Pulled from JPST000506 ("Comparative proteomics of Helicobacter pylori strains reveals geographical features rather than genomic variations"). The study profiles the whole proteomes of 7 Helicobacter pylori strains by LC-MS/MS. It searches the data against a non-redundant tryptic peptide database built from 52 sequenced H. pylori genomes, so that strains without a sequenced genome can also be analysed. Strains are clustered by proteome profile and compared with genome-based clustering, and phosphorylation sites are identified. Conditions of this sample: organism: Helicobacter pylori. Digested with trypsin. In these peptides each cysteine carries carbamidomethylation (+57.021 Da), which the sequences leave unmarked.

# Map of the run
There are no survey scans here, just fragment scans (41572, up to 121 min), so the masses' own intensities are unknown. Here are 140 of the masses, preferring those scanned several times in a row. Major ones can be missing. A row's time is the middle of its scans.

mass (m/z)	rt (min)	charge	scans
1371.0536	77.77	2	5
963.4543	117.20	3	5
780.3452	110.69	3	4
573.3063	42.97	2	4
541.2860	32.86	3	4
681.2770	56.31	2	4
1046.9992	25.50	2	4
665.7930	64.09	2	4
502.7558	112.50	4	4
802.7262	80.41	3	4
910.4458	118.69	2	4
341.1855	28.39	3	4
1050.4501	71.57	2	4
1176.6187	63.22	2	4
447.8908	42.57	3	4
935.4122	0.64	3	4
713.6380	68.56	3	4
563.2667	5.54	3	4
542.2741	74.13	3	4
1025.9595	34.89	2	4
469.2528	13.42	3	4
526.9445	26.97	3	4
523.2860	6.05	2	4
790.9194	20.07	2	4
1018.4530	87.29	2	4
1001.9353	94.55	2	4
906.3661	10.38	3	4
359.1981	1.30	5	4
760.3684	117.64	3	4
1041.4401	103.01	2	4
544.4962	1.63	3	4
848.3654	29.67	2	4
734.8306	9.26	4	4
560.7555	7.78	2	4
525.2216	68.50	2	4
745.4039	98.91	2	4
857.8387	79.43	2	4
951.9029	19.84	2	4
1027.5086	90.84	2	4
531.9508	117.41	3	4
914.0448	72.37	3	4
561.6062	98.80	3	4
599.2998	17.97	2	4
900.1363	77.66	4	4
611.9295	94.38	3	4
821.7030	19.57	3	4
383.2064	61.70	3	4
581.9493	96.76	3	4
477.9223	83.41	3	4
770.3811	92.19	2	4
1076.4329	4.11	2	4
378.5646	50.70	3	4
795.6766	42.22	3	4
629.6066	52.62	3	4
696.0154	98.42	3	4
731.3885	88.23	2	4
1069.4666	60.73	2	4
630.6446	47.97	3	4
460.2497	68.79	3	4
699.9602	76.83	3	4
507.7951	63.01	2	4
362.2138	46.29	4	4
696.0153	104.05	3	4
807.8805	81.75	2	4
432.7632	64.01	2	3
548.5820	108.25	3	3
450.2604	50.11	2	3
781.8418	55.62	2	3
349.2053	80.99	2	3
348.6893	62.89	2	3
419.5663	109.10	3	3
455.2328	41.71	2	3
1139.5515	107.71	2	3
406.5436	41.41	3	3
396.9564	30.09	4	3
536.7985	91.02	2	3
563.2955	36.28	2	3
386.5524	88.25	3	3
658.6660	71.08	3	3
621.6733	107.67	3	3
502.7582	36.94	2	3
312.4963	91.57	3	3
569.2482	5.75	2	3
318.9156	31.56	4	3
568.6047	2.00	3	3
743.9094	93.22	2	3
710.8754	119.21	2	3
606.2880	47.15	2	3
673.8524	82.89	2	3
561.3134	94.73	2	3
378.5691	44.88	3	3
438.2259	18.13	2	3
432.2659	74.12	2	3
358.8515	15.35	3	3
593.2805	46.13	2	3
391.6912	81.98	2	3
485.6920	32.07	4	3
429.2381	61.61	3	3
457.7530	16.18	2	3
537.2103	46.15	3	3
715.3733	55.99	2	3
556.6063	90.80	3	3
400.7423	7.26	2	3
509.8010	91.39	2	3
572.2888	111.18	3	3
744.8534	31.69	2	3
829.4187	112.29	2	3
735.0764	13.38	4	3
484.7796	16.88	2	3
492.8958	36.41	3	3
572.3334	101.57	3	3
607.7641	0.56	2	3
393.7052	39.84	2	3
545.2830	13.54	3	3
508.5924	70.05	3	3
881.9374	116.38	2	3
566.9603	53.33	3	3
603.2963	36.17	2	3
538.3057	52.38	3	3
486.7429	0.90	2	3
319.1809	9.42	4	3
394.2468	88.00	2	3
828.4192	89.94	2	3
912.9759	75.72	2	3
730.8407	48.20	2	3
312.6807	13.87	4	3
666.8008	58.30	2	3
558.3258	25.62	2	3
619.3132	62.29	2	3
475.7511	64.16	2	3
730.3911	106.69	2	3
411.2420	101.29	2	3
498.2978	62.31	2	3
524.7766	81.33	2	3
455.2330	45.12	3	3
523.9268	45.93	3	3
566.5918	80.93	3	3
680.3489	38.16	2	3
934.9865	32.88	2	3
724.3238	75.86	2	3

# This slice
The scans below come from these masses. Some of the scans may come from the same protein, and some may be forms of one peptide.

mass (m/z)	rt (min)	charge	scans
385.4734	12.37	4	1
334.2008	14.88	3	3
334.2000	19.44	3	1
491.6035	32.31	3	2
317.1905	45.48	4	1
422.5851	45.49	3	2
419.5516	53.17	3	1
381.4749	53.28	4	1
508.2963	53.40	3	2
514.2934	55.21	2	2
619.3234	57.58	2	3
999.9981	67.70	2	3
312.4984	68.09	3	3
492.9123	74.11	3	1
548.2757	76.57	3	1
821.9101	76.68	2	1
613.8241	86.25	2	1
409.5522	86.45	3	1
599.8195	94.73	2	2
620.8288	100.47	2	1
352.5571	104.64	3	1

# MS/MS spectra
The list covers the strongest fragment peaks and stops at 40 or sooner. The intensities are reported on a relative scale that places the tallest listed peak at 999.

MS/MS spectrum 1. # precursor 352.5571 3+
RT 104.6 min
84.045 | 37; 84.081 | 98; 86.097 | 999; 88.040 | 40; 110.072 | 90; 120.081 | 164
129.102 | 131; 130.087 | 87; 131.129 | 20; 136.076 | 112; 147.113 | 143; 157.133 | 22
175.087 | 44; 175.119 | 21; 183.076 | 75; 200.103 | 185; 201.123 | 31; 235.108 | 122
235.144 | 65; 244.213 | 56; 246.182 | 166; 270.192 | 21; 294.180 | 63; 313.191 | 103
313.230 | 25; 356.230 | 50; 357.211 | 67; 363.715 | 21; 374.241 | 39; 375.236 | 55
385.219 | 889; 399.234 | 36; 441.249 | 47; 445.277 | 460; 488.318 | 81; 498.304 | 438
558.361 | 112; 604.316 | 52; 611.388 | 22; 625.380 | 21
Peak annotations: 147.11: y(1), 246.18: y(2), 374.24: y(3), 445.28: y(4), 558.36: y(5), 270.19: b(2), 385.22: b(3), 498.30: b(4), 611.39: b(5), 129.10: y(1)-H2O, 130.09: y(1)-NH3, 356.23: y(3)-H2O, 357.21: y(3)-NH3, 200.10: internal-AQ, 84.05: imm. Q-NH3, 84.08: imm. K-NH3, 86.10: imm. L/I, 88.04: imm. D
Candidate: RLDILAQVK (0.99)

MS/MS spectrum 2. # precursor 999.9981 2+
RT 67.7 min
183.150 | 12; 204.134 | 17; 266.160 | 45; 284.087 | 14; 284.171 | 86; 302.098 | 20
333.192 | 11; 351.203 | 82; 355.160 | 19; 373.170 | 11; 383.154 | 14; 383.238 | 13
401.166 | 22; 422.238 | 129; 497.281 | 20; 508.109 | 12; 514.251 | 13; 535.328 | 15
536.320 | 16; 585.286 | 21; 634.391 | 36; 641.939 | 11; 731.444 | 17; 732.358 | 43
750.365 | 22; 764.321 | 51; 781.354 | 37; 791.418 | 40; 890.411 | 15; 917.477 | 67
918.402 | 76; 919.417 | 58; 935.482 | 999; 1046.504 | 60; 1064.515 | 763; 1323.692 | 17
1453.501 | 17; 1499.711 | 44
Peak annotations: 204.13: y(2), 351.20: y(3), 422.24: y(4), 535.33: y(5), 634.39: y(6), 935.48: y(9), 333.19: y(3)-H2O, 917.48: y(9)-H2O, 284.09: internal-EGD-H2O, 302.10: internal-EGD, 401.17: internal-EGDV
Candidate: ISEGCKCVKEGDVIAFGK isolated at M+2 (0.90)

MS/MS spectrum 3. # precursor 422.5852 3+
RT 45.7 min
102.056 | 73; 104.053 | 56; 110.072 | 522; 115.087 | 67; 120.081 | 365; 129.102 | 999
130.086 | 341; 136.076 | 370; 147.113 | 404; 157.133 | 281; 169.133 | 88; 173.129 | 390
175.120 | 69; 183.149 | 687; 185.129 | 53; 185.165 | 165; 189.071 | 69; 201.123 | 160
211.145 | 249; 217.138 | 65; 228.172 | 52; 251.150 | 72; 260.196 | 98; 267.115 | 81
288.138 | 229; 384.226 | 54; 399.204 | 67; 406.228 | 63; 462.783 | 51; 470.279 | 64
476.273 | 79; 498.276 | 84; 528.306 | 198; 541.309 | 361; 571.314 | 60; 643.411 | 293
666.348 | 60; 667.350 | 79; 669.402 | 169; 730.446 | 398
Peak annotations: 147.11: y(1), 470.28: y(4), 541.31: y(5), 669.40: y(6), 462.78: y(9)++, 528.31: y(10)++, 211.15: b(2), 399.20: b(4), 498.28: b(5), 129.10: y(1)-H2O, 130.09: y(1)-NH3, 183.15: a(2), 189.07: internal-MG, 228.17: internal-VK, 288.14: internal-MGV, 104.05: imm. M, 110.07: imm. H
Candidate: PLMGVVKAVSHK (0.99)

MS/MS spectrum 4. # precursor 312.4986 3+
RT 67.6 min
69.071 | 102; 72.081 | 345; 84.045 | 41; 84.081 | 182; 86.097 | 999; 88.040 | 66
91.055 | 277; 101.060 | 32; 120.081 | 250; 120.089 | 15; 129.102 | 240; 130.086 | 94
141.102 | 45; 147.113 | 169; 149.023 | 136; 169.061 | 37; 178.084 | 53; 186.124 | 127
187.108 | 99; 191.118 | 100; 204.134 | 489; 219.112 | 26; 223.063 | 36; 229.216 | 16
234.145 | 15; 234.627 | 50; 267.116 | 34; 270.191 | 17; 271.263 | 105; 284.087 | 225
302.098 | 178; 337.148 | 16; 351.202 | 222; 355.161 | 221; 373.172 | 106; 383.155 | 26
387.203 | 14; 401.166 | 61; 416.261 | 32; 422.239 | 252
Peak annotations: 147.11: y(1), 204.13: y(2), 351.20: y(3), 422.24: y(4), 302.10: b(3), 401.17: b(4), 129.10: y(1)-H2O, 130.09: y(1)-NH3, 186.12: y(2)-H2O, 187.11: y(2)-NH3, 169.06: b(2)-H2O, 284.09: b(3)-H2O, 383.16: b(4)-H2O, 373.17: a(4), 191.12: internal-AF-CO, 219.11: internal-AF, 72.08: imm. V, 84.05: imm. E-H2O, 84.08: imm. K-NH3, 86.10: imm. L/I, 88.04: imm. D, 120.08: imm. F
Candidate: EGDVIAFGK (0.99)

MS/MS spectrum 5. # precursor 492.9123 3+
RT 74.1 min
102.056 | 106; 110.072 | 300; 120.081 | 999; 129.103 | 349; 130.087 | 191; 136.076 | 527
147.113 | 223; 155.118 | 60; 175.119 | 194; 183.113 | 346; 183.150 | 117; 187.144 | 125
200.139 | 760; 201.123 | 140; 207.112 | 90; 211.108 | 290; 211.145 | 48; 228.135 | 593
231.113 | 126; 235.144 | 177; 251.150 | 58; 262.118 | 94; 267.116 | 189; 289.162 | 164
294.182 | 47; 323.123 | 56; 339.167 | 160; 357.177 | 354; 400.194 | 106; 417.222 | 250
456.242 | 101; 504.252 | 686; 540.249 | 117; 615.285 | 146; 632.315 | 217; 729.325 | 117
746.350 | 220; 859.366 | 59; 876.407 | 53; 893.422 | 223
Peak annotations: 175.12: y(1), 289.16: y(2), 417.22: y(3), 504.25: y(4), 632.32: y(5), 746.35: y(6), 893.42: y(7), 228.14: b(2), 357.18: b(3), 456.24: b(4), 400.19: y(3)-NH3, 615.29: y(5)-NH3, 729.33: y(6)-NH3, 211.11: b(2)-NH3, 339.17: b(3)-H2O, 200.14: a(2), 262.12: internal-FN, 102.06: imm. E, 120.08: imm. F
Candidate: NLEVQFNQSQNR (0.99)

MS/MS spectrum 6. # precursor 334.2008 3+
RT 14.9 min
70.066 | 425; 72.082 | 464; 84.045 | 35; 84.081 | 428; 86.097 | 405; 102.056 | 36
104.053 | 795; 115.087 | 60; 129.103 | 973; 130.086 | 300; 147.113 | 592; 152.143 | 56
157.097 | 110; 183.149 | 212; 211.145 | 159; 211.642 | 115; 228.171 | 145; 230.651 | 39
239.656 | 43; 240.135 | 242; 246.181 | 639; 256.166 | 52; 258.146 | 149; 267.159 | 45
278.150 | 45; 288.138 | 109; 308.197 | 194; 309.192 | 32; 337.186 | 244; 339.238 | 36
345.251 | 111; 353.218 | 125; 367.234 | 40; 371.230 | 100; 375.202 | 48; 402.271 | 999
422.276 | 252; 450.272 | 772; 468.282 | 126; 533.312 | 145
Peak annotations: 147.11: y(1), 246.18: y(2), 345.25: y(3), 402.27: y(4), 533.31: y(5), 267.16: y(5)++, 258.15: b(2), 468.28: b(4), 129.10: y(1)-H2O, 130.09: y(1)-NH3, 228.17: y(2)-H2O, 240.14: b(2)-H2O, 337.19: b(3)-H2O, 450.27: b(4)-H2O, 102.06: a(1), 157.10: internal-GV, 183.15: internal-PL-CO, 211.15: internal-PL, 256.17: internal-GVV, 288.14: internal-MGV, 339.24: internal-KPL, 70.07: imm. P, 72.08: imm. V, 84.05: imm. E-H2O, 84.08: imm. K-NH3, 86.10: imm. L/I, 104.05: imm. M
Candidate: EKPLMGVVK (0.99)

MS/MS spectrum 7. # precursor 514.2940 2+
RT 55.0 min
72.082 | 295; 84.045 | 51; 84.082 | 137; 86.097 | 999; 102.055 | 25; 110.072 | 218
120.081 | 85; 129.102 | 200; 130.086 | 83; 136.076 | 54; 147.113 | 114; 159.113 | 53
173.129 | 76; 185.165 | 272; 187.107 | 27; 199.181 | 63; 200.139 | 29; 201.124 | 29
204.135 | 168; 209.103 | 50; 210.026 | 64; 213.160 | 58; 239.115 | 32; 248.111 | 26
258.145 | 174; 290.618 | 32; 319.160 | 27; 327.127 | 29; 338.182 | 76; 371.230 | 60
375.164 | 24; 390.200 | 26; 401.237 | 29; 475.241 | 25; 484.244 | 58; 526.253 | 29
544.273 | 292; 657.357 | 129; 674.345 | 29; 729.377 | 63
Peak annotations: 147.11: y(1), 544.27: y(5), 657.36: y(6), 258.15: b(3), 371.23: b(4), 129.10: y(1)-H2O, 130.09: y(1)-NH3, 200.14: y(2)-H2O, 201.12: y(2)-NH3, 327.13: internal-PDN, 84.08: imm. K-NH3, 86.10: imm. L/I
Candidate: SGIIIPDNAK (0.80)

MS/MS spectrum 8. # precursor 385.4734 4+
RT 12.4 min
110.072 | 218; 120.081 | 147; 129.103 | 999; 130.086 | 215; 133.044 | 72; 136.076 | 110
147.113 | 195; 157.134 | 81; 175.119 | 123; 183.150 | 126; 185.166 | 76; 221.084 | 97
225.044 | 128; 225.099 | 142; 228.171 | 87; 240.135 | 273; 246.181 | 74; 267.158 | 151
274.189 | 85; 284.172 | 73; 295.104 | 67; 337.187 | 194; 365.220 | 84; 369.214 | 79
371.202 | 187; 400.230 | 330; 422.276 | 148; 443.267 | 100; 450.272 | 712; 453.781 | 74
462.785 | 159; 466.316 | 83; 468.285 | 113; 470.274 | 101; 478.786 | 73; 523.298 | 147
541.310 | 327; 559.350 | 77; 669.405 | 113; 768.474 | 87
Against scan 3, this peptide measures about 273.13 Da heavier. Shared peaks include scan 3's y(1), y(4), y(5), y(6) and y(9)++.
Peak annotations: 147.11: y(1), 284.17: y(2), 371.20: y(3), 470.27: y(4), 541.31: y(5), 669.41: y(6), 768.47: y(7), 462.79: y(9)++, 468.29: b(4), 129.10: y(1)-H2O, 130.09: y(1)-NH3, 523.30: y(5)-H2O, 453.78: y(9)-H2O++, 240.14: b(2)-H2O, 337.19: b(3)-H2O, 450.27: b(4)-H2O, 225.10: internal-SH, 228.17: internal-VK, 110.07: imm. H
Candidate: EKPLM(ox)GVVKAVSHK (0.99)

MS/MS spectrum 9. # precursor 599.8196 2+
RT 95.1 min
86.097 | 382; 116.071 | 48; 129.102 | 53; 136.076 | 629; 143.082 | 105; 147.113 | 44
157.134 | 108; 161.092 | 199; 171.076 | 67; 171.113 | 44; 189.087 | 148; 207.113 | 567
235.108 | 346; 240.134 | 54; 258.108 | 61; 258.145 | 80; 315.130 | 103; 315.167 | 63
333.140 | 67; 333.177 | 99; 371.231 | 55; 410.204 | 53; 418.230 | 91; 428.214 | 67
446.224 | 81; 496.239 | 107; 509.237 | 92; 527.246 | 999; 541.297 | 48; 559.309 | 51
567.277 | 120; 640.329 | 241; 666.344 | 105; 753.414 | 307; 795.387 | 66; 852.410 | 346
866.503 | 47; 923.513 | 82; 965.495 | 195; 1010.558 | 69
Peak annotations: 147.11: y(1), 315.17: y(3), 527.25: y(5), 640.33: y(6), 753.41: y(7), 866.50: y(8), 923.51: y(9), 1010.56: y(10), 189.09: b(2), 333.14: b(4), 446.22: b(5), 559.31: b(6), 129.10: y(1)-H2O, 509.24: y(5)-H2O, 171.08: b(2)-H2O, 258.11: b(3)-H2O, 315.13: b(4)-H2O, 428.21: b(5)-H2O, 541.30: b(6)-H2O, 161.09: a(2), 418.23: a(5), 171.11: internal-GI, 240.13: internal-SGI-H2O, 258.15: internal-SGI, 371.23: internal-SGII, 86.10: imm. L/I
Candidate: TSSGIIIPDN(-nh3)AK (0.70)

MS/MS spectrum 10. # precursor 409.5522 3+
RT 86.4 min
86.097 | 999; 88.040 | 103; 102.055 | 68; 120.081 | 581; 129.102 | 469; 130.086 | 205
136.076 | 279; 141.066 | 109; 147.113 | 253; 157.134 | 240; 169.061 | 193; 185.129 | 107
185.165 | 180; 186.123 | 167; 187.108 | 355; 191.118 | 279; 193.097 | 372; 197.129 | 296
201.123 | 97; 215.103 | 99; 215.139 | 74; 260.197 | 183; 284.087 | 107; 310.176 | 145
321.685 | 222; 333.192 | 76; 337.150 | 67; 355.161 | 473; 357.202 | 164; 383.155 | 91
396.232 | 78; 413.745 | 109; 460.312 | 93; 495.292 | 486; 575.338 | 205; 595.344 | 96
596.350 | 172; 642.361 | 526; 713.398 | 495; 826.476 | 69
Against scan 4, this peptide measures about 291.16 Da heavier. Shared peaks include that scan's y(1). Moved by the same mass: that scan's y(2) to 495.29 (y(4) here), y(3) to 642.36 (y(5) here), y(4) to 713.40 (y(6) here).
Peak annotations: 147.11: y(1), 310.18: y(2), 495.29: y(4), 642.36: y(5), 321.69: y(5)++, 713.40: y(6), 357.20: y(6)++, 826.48: y(7), 413.75: y(7)++, 129.10: y(1)-H2O, 130.09: y(1)-NH3, 169.06: b(2)-H2O, 284.09: b(3)-H2O, 383.16: b(4)-H2O, 102.06: a(1), 157.13: internal-IA-CO, 185.13: internal-IA, 186.12: internal-GK, 187.11: internal-DV-CO, 215.10: internal-DV, 333.19: internal-FGK, 86.10: imm. L/I, 88.04: imm. D, 120.08: imm. F, 136.08: imm. Y
Candidate: EGDVIAFGKYK (0.99)

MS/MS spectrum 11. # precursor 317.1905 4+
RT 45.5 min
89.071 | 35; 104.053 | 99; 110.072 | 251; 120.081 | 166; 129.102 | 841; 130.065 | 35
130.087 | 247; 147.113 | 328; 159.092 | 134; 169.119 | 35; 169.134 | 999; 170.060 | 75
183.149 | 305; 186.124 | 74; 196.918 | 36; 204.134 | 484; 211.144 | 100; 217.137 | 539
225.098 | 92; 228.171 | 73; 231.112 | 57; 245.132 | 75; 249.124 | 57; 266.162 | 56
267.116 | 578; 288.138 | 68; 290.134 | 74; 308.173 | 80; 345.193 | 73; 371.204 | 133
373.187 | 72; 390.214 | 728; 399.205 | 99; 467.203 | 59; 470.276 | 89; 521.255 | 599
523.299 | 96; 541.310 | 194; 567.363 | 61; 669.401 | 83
Same neutral mass as scan 3, in a different charge state and at about the same time. Recurring here: that scan's b(2), b(4), y(1), y(4), y(5) and y(6).
Peak annotations: 147.11: y(1), 371.20: y(3), 470.28: y(4), 541.31: y(5), 669.40: y(6), 211.14: b(2), 399.21: b(4), 129.10: y(1)-H2O, 130.09: y(1)-NH3, 266.16: y(2)-H2O, 523.30: y(5)-H2O, 183.15: a(2), 288.14: internal-MGV, 104.05: imm. M, 110.07: imm. H
Candidate: PLMGVVKAVSHK (0.99)

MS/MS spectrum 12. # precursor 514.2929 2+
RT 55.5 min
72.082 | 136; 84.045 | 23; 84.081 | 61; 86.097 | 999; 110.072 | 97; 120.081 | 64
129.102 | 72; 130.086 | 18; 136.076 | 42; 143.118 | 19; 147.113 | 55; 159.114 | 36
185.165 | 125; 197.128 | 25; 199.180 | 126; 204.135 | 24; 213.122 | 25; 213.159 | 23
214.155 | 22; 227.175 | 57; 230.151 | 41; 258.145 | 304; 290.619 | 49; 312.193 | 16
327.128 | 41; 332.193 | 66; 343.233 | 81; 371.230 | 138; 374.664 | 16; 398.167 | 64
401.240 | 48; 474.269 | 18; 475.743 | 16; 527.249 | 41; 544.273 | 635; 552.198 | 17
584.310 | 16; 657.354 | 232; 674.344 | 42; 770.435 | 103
Peak annotations: 147.11: y(1), 332.19: y(3), 544.27: y(5), 657.35: y(6), 770.44: y(7), 258.15: b(3), 371.23: b(4), 129.10: y(1)-H2O, 130.09: y(1)-NH3, 527.25: y(5)-NH3, 230.15: a(3), 343.23: a(4), 199.18: internal-II-CO, 227.18: internal-II, 327.13: internal-PDN, 398.17: internal-PDNA, 84.08: imm. K-NH3, 86.10: imm. L/I
Candidate: SGIIIPDNAK (0.99)

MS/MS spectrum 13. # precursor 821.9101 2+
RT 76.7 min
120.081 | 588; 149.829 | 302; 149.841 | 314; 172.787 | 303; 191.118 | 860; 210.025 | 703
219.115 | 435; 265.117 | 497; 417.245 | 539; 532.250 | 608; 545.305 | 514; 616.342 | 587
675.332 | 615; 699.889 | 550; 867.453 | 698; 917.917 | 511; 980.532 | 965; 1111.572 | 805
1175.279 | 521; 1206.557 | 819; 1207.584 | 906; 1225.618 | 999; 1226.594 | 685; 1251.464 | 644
Peak annotations: 417.25: y(4), 545.31: y(5), 616.34: y(6), 867.45: y(8), 980.53: y(9), 1111.57: y(10), 1225.62: y(11), 219.12: b(2), 532.25: b(5), 1226.59: b(11), 191.12: a(2), 120.08: imm. F
Candidate: AFAQNMLNHAQAQAK (0.99)

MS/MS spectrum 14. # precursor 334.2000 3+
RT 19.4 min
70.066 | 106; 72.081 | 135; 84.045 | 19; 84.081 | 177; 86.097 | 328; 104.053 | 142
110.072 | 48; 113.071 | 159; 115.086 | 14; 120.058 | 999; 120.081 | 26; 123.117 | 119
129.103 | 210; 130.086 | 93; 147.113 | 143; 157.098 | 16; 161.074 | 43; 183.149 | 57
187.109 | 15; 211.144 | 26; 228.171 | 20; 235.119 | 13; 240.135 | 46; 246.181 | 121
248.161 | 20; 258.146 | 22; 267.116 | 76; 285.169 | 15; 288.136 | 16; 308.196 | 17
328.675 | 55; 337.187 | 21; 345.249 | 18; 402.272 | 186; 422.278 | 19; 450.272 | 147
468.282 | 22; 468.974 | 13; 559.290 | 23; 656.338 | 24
The same precursor as scan 6, but 5 min later. Recurring here: scan 6's b(2), b(4), y(1), y(2), y(3) and y(4).
Peak annotations: 147.11: y(1), 246.18: y(2), 345.25: y(3), 402.27: y(4), 258.15: b(2), 468.28: b(4), 656.34: b(6), 328.68: b(6)++, 129.10: y(1)-H2O, 130.09: y(1)-NH3, 228.17: y(2)-H2O, 240.14: b(2)-H2O, 337.19: b(3)-H2O, 450.27: b(4)-H2O, 157.10: internal-GV, 183.15: internal-PL-CO, 211.14: internal-PL, 288.14: internal-MGV, 70.07: imm. P, 72.08: imm. V, 84.05: imm. E-H2O, 84.08: imm. K-NH3, 86.10: imm. L/I, 104.05: imm. M
Candidate: EKPLMGVVK (0.99)

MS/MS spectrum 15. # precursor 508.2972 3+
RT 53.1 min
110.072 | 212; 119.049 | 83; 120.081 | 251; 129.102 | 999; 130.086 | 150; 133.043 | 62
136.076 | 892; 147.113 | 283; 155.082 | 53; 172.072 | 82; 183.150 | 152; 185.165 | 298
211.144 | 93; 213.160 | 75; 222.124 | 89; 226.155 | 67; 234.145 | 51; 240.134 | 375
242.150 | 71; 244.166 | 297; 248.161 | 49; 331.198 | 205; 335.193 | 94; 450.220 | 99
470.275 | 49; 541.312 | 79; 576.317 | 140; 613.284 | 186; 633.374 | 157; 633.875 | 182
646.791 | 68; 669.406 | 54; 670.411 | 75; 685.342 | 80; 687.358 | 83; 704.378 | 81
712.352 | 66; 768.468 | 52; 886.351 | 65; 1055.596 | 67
Relative to scan 8, the neutral mass is about 15.99 Da lighter. Shared peaks include that scan's y(1), y(4), y(5), y(6) and y(7).
Peak annotations: 147.11: y(1), 470.28: y(4), 541.31: y(5), 669.41: y(6), 768.47: y(7), 1055.60: y(10), 633.37: y(12)++, 129.10: y(1)-H2O, 130.09: y(1)-NH3, 240.13: b(2)-H2O, 110.07: imm. H, 633.88: y(12)++ iso1
Candidate: EKPLMGVVKAVSHK (0.99)

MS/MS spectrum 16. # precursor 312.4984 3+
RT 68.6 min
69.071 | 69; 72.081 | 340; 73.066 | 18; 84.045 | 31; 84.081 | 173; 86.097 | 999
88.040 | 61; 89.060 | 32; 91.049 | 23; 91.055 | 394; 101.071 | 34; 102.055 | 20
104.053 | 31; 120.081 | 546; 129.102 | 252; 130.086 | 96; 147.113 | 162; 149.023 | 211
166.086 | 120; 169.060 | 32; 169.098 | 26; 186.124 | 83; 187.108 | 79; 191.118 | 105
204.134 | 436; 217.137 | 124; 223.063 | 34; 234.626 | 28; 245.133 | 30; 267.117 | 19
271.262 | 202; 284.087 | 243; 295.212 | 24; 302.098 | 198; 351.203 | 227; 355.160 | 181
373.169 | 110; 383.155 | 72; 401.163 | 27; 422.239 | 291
The same precursor as scan 4. Recurring here: that scan's b(3), b(4), y(1), y(2), y(3) and y(4).
Peak annotations: 147.11: y(1), 204.13: y(2), 351.20: y(3), 422.24: y(4), 302.10: b(3), 401.16: b(4), 129.10: y(1)-H2O, 130.09: y(1)-NH3, 186.12: y(2)-H2O, 187.11: y(2)-NH3, 169.06: b(2)-H2O, 284.09: b(3)-H2O, 383.16: b(4)-H2O, 102.06: a(1), 373.17: a(4), 72.08: imm. V, 84.05: imm. E-H2O, 84.08: imm. K-NH3, 86.10: imm. L/I, 88.04: imm. D, 120.08: imm. F
Candidate: EGDVIAFGK (0.99)

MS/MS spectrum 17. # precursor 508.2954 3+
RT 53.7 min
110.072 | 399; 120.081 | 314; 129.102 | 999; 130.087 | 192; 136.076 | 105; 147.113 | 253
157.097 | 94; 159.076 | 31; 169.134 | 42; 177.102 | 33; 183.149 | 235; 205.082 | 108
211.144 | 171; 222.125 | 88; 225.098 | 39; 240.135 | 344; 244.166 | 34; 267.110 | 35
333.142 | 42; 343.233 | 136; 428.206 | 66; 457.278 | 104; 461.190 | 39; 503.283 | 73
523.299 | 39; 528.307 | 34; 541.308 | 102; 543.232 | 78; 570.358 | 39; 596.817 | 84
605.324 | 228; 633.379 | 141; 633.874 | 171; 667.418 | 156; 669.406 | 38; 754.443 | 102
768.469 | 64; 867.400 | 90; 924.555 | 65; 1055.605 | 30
The same precursor as scan 15. Shared peaks include scan 15's y(1), y(5), y(6), y(7), y(10) and y(12)++.
Peak annotations: 147.11: y(1), 541.31: y(5), 669.41: y(6), 768.47: y(7), 924.56: y(9), 1055.61: y(10), 528.31: y(10)++, 633.38: y(12)++, 129.10: y(1)-H2O, 130.09: y(1)-NH3, 177.10: y(3)-H2O++, 523.30: y(5)-H2O, 240.14: b(2)-H2O, 110.07: imm. H
Candidate: EKPLMGVVKAVSHK (0.99)

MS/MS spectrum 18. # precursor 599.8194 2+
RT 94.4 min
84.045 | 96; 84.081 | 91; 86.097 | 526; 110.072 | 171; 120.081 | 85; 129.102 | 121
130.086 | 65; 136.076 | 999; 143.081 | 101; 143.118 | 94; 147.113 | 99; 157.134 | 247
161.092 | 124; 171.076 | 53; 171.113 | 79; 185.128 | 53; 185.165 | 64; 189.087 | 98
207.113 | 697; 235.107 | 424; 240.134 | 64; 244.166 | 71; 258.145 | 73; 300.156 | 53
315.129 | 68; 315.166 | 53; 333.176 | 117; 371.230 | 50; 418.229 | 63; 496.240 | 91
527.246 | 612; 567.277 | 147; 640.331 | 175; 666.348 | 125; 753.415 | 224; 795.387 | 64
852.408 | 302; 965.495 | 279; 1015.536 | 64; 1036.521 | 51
Peak annotations: 147.11: y(1), 315.17: y(3), 527.25: y(5), 640.33: y(6), 753.42: y(7), 189.09: b(2), 129.10: y(1)-H2O, 130.09: y(1)-NH3, 171.08: b(2)-H2O, 315.13: b(4)-H2O, 161.09: a(2), 240.13: internal-SGI-H2O, 258.15: internal-SGI, 371.23: internal-SGII, 84.08: imm. K-NH3, 86.10: imm. L/I
Candidate: TSSGIIIPDN(-nh3)AK (0.70)

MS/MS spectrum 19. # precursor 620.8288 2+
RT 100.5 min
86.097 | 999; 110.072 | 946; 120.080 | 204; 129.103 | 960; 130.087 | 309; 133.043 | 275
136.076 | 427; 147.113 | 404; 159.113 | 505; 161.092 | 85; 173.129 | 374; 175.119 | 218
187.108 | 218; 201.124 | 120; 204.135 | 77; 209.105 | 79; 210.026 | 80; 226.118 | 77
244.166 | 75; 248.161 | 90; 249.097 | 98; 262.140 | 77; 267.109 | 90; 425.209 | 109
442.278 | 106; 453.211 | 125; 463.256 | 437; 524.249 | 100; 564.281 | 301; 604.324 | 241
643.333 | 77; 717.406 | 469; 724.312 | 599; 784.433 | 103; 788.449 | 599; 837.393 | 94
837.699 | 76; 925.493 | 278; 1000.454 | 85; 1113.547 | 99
Peak annotations: 175.12: y(1), 604.32: y(5), 717.41: y(6), 788.45: y(7), 925.49: y(8), 463.26: y(8)++, 187.11: b(2), 453.21: b(4), 524.25: b(5), 159.11: a(2), 209.11: internal-HA, 249.10: internal-EH-H2O, 267.11: internal-EH, 86.10: imm. L/I, 110.07: imm. H
Candidate: SVEHALNMLAR (0.99)

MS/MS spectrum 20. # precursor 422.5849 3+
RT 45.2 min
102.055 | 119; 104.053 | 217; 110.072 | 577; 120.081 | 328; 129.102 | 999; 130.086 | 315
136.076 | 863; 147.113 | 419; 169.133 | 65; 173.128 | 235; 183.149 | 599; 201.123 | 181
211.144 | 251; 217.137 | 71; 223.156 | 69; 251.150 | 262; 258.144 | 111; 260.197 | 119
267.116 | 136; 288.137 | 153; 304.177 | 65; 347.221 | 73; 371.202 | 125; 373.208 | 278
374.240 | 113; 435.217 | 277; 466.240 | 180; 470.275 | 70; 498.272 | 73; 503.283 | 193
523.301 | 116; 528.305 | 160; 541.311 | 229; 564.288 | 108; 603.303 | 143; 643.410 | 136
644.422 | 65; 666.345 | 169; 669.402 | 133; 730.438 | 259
The same neutral mass as scan 11, at another charge and at about the same time. The peaks in common include scan 11's b(2), y(1), y(3), y(4), y(5) and y(6).
Peak annotations: 147.11: y(1), 371.20: y(3), 470.28: y(4), 541.31: y(5), 669.40: y(6), 528.31: y(10)++, 211.14: b(2), 498.27: b(5), 129.10: y(1)-H2O, 130.09: y(1)-NH3, 523.30: y(5)-H2O, 183.15: a(2), 258.14: internal-AVS, 288.14: internal-MGV, 104.05: imm. M, 110.07: imm. H
Candidate: PLMGVVKAVSHK (0.99)

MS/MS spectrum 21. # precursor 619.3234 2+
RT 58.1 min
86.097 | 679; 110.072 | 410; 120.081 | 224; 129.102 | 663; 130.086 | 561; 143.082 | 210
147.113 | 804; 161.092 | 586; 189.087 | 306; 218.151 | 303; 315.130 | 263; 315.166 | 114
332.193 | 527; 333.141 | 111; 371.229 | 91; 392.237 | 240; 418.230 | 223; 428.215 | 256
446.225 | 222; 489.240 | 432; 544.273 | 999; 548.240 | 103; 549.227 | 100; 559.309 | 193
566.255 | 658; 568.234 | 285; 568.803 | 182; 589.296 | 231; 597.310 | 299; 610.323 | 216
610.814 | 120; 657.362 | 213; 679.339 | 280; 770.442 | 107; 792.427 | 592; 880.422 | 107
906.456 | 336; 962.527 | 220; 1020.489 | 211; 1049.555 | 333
Peak annotations: 147.11: y(1), 218.15: y(2), 332.19: y(3), 566.26: y(5), 679.34: y(6), 792.43: y(7), 962.53: y(9), 1049.56: y(10), 568.80: y(11)++, 189.09: b(2), 333.14: b(4), 446.23: b(5), 559.31: b(6), 906.46: b(9), 1020.49: b(10), 129.10: y(1)-H2O, 130.09: y(1)-NH3, 315.17: y(3)-NH3, 548.24: y(5)-H2O, 549.23: y(5)-NH3, 315.13: b(4)-H2O, 428.22: b(5)-H2O, 161.09: a(2), 418.23: a(5), 610.32: parent-H2O++, 610.81: parent-NH3++, 371.23: internal-SGII, 86.10: imm. L/I
Candidate: TSSGIIIPDNAK + a sodium ion in place of a proton (+21.982 Da) (site open) (0.90)

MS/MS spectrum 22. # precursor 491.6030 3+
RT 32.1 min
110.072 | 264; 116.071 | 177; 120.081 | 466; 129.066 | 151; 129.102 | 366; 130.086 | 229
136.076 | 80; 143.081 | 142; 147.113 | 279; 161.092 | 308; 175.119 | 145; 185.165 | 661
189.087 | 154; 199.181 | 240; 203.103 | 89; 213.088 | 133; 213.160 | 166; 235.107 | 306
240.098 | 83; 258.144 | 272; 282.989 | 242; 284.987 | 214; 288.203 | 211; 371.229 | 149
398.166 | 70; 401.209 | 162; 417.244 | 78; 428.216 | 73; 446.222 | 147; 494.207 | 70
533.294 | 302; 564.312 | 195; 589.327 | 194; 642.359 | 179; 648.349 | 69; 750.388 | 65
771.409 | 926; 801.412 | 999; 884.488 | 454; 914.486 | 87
Relative to scan 21, this peptide measures about 235.15 Da heavier. Recurring here: that scan's b(2), b(5) and y(1). Shifted by that mass: that scan's y(5) to 801.41 (y(7) here), y(6) to 914.49 (y(8) here).
Peak annotations: 147.11: y(1), 589.33: y(5), 801.41: y(7), 401.21: y(7)++, 914.49: y(8), 189.09: b(2), 446.22: b(5), 884.49: b(9), 129.10: y(1)-H2O, 130.09: y(1)-NH3, 258.14: y(2)-H2O, 428.22: b(5)-H2O, 161.09: a(2), 371.23: internal-SGII, 398.17: internal-PDNA
Candidate: TSSGIIIPDNAKEK (0.90)

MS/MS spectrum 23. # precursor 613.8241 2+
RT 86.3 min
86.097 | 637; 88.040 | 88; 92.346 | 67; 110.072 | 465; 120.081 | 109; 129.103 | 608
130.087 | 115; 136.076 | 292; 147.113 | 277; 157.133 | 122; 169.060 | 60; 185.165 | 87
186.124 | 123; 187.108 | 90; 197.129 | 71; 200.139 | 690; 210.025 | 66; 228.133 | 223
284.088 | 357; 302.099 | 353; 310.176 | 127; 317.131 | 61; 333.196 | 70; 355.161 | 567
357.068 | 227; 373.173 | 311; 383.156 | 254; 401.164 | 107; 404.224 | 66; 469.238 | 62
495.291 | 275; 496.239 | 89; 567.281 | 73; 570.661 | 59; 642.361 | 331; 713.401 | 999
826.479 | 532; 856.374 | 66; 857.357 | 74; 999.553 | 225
Same neutral mass as scan 10, at another charge and at about the same time. The peaks in common include scan 10's y(1), y(2), y(4), y(5), y(6) and y(7).
Peak annotations: 147.11: y(1), 310.18: y(2), 495.29: y(4), 642.36: y(5), 713.40: y(6), 826.48: y(7), 302.10: b(3), 401.16: b(4), 129.10: y(1)-H2O, 130.09: y(1)-NH3, 169.06: b(2)-H2O, 284.09: b(3)-H2O, 383.16: b(4)-H2O, 496.24: b(5)-H2O, 567.28: b(6)-H2O, 373.17: a(4), 186.12: internal-GK, 86.10: imm. L/I, 88.04: imm. D, 120.08: imm. F, 136.08: imm. Y
Candidate: EGDVIAFGKYK (0.99)

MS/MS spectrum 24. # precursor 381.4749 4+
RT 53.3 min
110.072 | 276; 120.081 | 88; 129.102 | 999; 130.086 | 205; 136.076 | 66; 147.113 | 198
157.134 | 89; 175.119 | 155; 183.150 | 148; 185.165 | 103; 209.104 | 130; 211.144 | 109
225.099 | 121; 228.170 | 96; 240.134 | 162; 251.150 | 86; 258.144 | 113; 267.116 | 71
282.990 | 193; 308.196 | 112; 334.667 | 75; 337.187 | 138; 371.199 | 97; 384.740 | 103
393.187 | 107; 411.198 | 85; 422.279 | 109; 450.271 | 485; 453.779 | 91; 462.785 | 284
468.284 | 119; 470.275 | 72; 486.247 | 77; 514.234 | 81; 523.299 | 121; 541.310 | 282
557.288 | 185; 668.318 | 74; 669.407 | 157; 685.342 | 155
The same neutral mass as scan 15, at another charge and at about the same time. Recurring here: that scan's y(1), y(4), y(5) and y(6).
Peak annotations: 147.11: y(1), 371.20: y(3), 470.28: y(4), 541.31: y(5), 669.41: y(6), 384.74: y(7)++, 462.79: y(9)++, 258.14: b(2), 468.28: b(4), 129.10: y(1)-H2O, 130.09: y(1)-NH3, 523.30: y(5)-H2O, 453.78: y(9)-H2O++, 240.13: b(2)-H2O, 337.19: b(3)-H2O, 450.27: b(4)-H2O, 183.15: internal-PL-CO, 211.14: internal-PL, 225.10: internal-SH, 228.17: internal-VK, 110.07: imm. H
Candidate: EKPLMGVVKAVSHK (0.99)

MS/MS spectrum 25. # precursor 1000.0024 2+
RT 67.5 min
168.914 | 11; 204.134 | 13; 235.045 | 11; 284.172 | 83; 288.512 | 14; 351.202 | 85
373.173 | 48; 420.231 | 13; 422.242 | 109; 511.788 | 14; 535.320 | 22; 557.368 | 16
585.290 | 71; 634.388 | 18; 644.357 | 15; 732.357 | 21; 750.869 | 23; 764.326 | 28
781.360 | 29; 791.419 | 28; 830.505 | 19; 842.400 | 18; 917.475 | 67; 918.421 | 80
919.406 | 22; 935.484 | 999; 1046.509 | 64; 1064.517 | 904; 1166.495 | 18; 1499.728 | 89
Peak annotations: 204.13: y(2), 351.20: y(3), 422.24: y(4), 535.32: y(5), 634.39: y(6), 935.48: y(9), 917.48: y(9)-H2O
Candidate: ISEGCKCVKEGDVIAFGK isolated at M+2 (0.90)

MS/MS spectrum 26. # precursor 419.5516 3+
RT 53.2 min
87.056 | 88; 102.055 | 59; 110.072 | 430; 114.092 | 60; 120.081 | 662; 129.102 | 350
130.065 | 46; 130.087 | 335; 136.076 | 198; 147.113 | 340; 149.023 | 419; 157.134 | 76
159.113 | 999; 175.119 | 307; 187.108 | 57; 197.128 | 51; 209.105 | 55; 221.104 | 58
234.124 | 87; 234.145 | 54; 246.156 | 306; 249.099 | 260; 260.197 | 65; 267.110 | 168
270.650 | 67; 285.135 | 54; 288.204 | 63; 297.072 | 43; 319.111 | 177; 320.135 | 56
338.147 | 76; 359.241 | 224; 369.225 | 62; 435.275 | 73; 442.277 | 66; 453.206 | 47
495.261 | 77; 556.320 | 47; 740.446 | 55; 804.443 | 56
Compared with scan 19, the neutral mass is about 15.99 Da heavier. Recurring here: that scan's b(2), b(4) and y(1). Moved by the same mass: scan 19's y(7) to 804.44.
Peak annotations: 175.12: y(1), 246.16: y(2), 359.24: y(3), 804.44: y(7), 187.11: b(2), 453.21: b(4), 442.28: y(4)-CH4SO, 556.32: y(5)-CH4SO, 740.45: y(7)-CH4SO, 159.11: a(2), 320.14: internal-EHA-H2O, 338.15: internal-EHA, 87.06: imm. N, 102.06: imm. E, 110.07: imm. H
Candidate: SVEHALNM(ox)LAR (0.98)

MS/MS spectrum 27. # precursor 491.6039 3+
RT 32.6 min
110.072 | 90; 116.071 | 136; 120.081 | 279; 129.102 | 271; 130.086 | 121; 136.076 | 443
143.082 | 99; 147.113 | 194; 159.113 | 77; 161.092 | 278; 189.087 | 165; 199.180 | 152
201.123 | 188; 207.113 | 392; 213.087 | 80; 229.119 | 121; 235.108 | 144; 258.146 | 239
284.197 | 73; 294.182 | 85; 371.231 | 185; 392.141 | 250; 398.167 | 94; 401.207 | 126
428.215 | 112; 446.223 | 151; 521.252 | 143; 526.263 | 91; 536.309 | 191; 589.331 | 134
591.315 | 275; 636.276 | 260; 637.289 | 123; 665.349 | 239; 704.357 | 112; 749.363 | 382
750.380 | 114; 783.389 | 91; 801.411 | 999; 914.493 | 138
Same precursor as scan 22. The peaks in common include that scan's b(2), b(5), y(1), y(5), y(7), y(7)++ and y(8).
Peak annotations: 147.11: y(1), 589.33: y(5), 704.36: y(6), 801.41: y(7), 401.21: y(7)++, 914.49: y(8), 189.09: b(2), 446.22: b(5), 129.10: y(1)-H2O, 130.09: y(1)-NH3, 258.15: y(2)-H2O, 428.22: b(5)-H2O, 161.09: a(2), 284.20: internal-GII, 371.23: internal-SGII, 398.17: internal-PDNA, 526.26: internal-PDNAK
Candidate: TSSGIIIPDNAKEK (0.99)

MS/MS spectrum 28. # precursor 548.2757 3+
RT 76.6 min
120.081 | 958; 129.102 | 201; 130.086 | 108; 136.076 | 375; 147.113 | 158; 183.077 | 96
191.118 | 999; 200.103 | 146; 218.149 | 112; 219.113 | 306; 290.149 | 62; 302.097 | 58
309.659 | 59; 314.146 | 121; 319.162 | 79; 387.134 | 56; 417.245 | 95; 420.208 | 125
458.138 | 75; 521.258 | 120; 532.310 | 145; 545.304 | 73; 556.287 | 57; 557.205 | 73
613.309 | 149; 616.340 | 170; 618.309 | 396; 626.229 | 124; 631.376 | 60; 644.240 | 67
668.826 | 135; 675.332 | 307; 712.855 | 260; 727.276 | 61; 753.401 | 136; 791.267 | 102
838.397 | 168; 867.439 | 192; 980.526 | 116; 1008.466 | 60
Same neutral mass as scan 13, at another charge and at about the same time. Shared peaks include that scan's b(2), y(4), y(5), y(6), y(8) and y(9).
Peak annotations: 147.11: y(1), 218.15: y(2), 417.25: y(4), 545.30: y(5), 616.34: y(6), 753.40: y(7), 867.44: y(8), 980.53: y(9), 556.29: y(10)++, 613.31: y(11)++, 712.86: y(13)++, 219.11: b(2), 290.15: b(3), 129.10: y(1)-H2O, 130.09: y(1)-NH3, 668.83: y(12)-NH3++, 191.12: a(2), 200.10: internal-AQ, 314.15: internal-AQN, 120.08: imm. F
Candidate: AFAQNMLNHAQAQAK (0.99)

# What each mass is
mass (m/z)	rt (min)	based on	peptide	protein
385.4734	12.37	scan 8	EKPLM(ox)GVVKAVSHK	groES
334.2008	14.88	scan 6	EKPLMGVVK	groES
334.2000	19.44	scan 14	EKPLMGVVK	groES
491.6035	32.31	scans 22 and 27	TSSGIIIPDNAKEK	groES
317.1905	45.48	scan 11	PLMGVVKAVSHK	groES
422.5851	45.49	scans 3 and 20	PLMGVVKAVSHK	groES
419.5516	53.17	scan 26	SVEHALNM(ox)LAR	Nicotinamide-nucleotide amidohydrolase family protein (A0AAE7P4F7)
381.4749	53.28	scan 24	EKPLMGVVKAVSHK	groES
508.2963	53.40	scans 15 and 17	EKPLMGVVKAVSHK	groES
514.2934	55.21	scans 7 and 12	SGIIIPDNAK	groES
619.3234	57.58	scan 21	TSSGIIIPDNAK plus a sodium ion in place of a proton (+21.982 Da), site not determined	groES
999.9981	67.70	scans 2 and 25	ISEGCKCVKEGDVIAFGK isolated at M+2	groES
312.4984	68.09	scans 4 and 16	EGDVIAFGK	groES
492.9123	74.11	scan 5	NLEVQFNQSQNR	hopJ
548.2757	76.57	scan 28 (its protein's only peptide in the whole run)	AFAQNMLNHAQAQAK	SabA family sialic acid-binding adhesin (A0AAW8XE79) (rests on one peptide)
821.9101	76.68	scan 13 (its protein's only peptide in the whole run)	AFAQNMLNHAQAQAK	SabA family sialic acid-binding adhesin (A0AAW8XE79) (rests on one peptide)
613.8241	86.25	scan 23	EGDVIAFGKYK	groES
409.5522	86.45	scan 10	EGDVIAFGKYK	groES
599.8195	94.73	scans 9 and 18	TSSGIIIPDN(-nh3)AK (uncertain)	groES, if the peptide is right
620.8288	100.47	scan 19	SVEHALNMLAR	Nicotinamide-nucleotide amidohydrolase family protein (A0AAE7P4F7)
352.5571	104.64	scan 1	RLDILAQVK	Nicotinamide-nucleotide amidohydrolase family protein (A0AAE7P4F7)

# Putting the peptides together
- Scans 1, 19 and 26: 2 peptides of Nicotinamide-nucleotide amidohydrolase family protein (HG562_04805, A0AAE7P4F7). These scans cover residues 23-31 and 206-216 of its 218 residues.
- Scans 2, 3, 4, 6, 8, 10, 11, 12, 14, 15, 16, 17, 20, 21, 22, 23, 24, 25 and 27: 9 peptides of Co-chaperonin GroES (groES, P0A0R3). These scans cover residues 21-66 of its 118 residues. Scans 7, 9 and 18 may belong here too.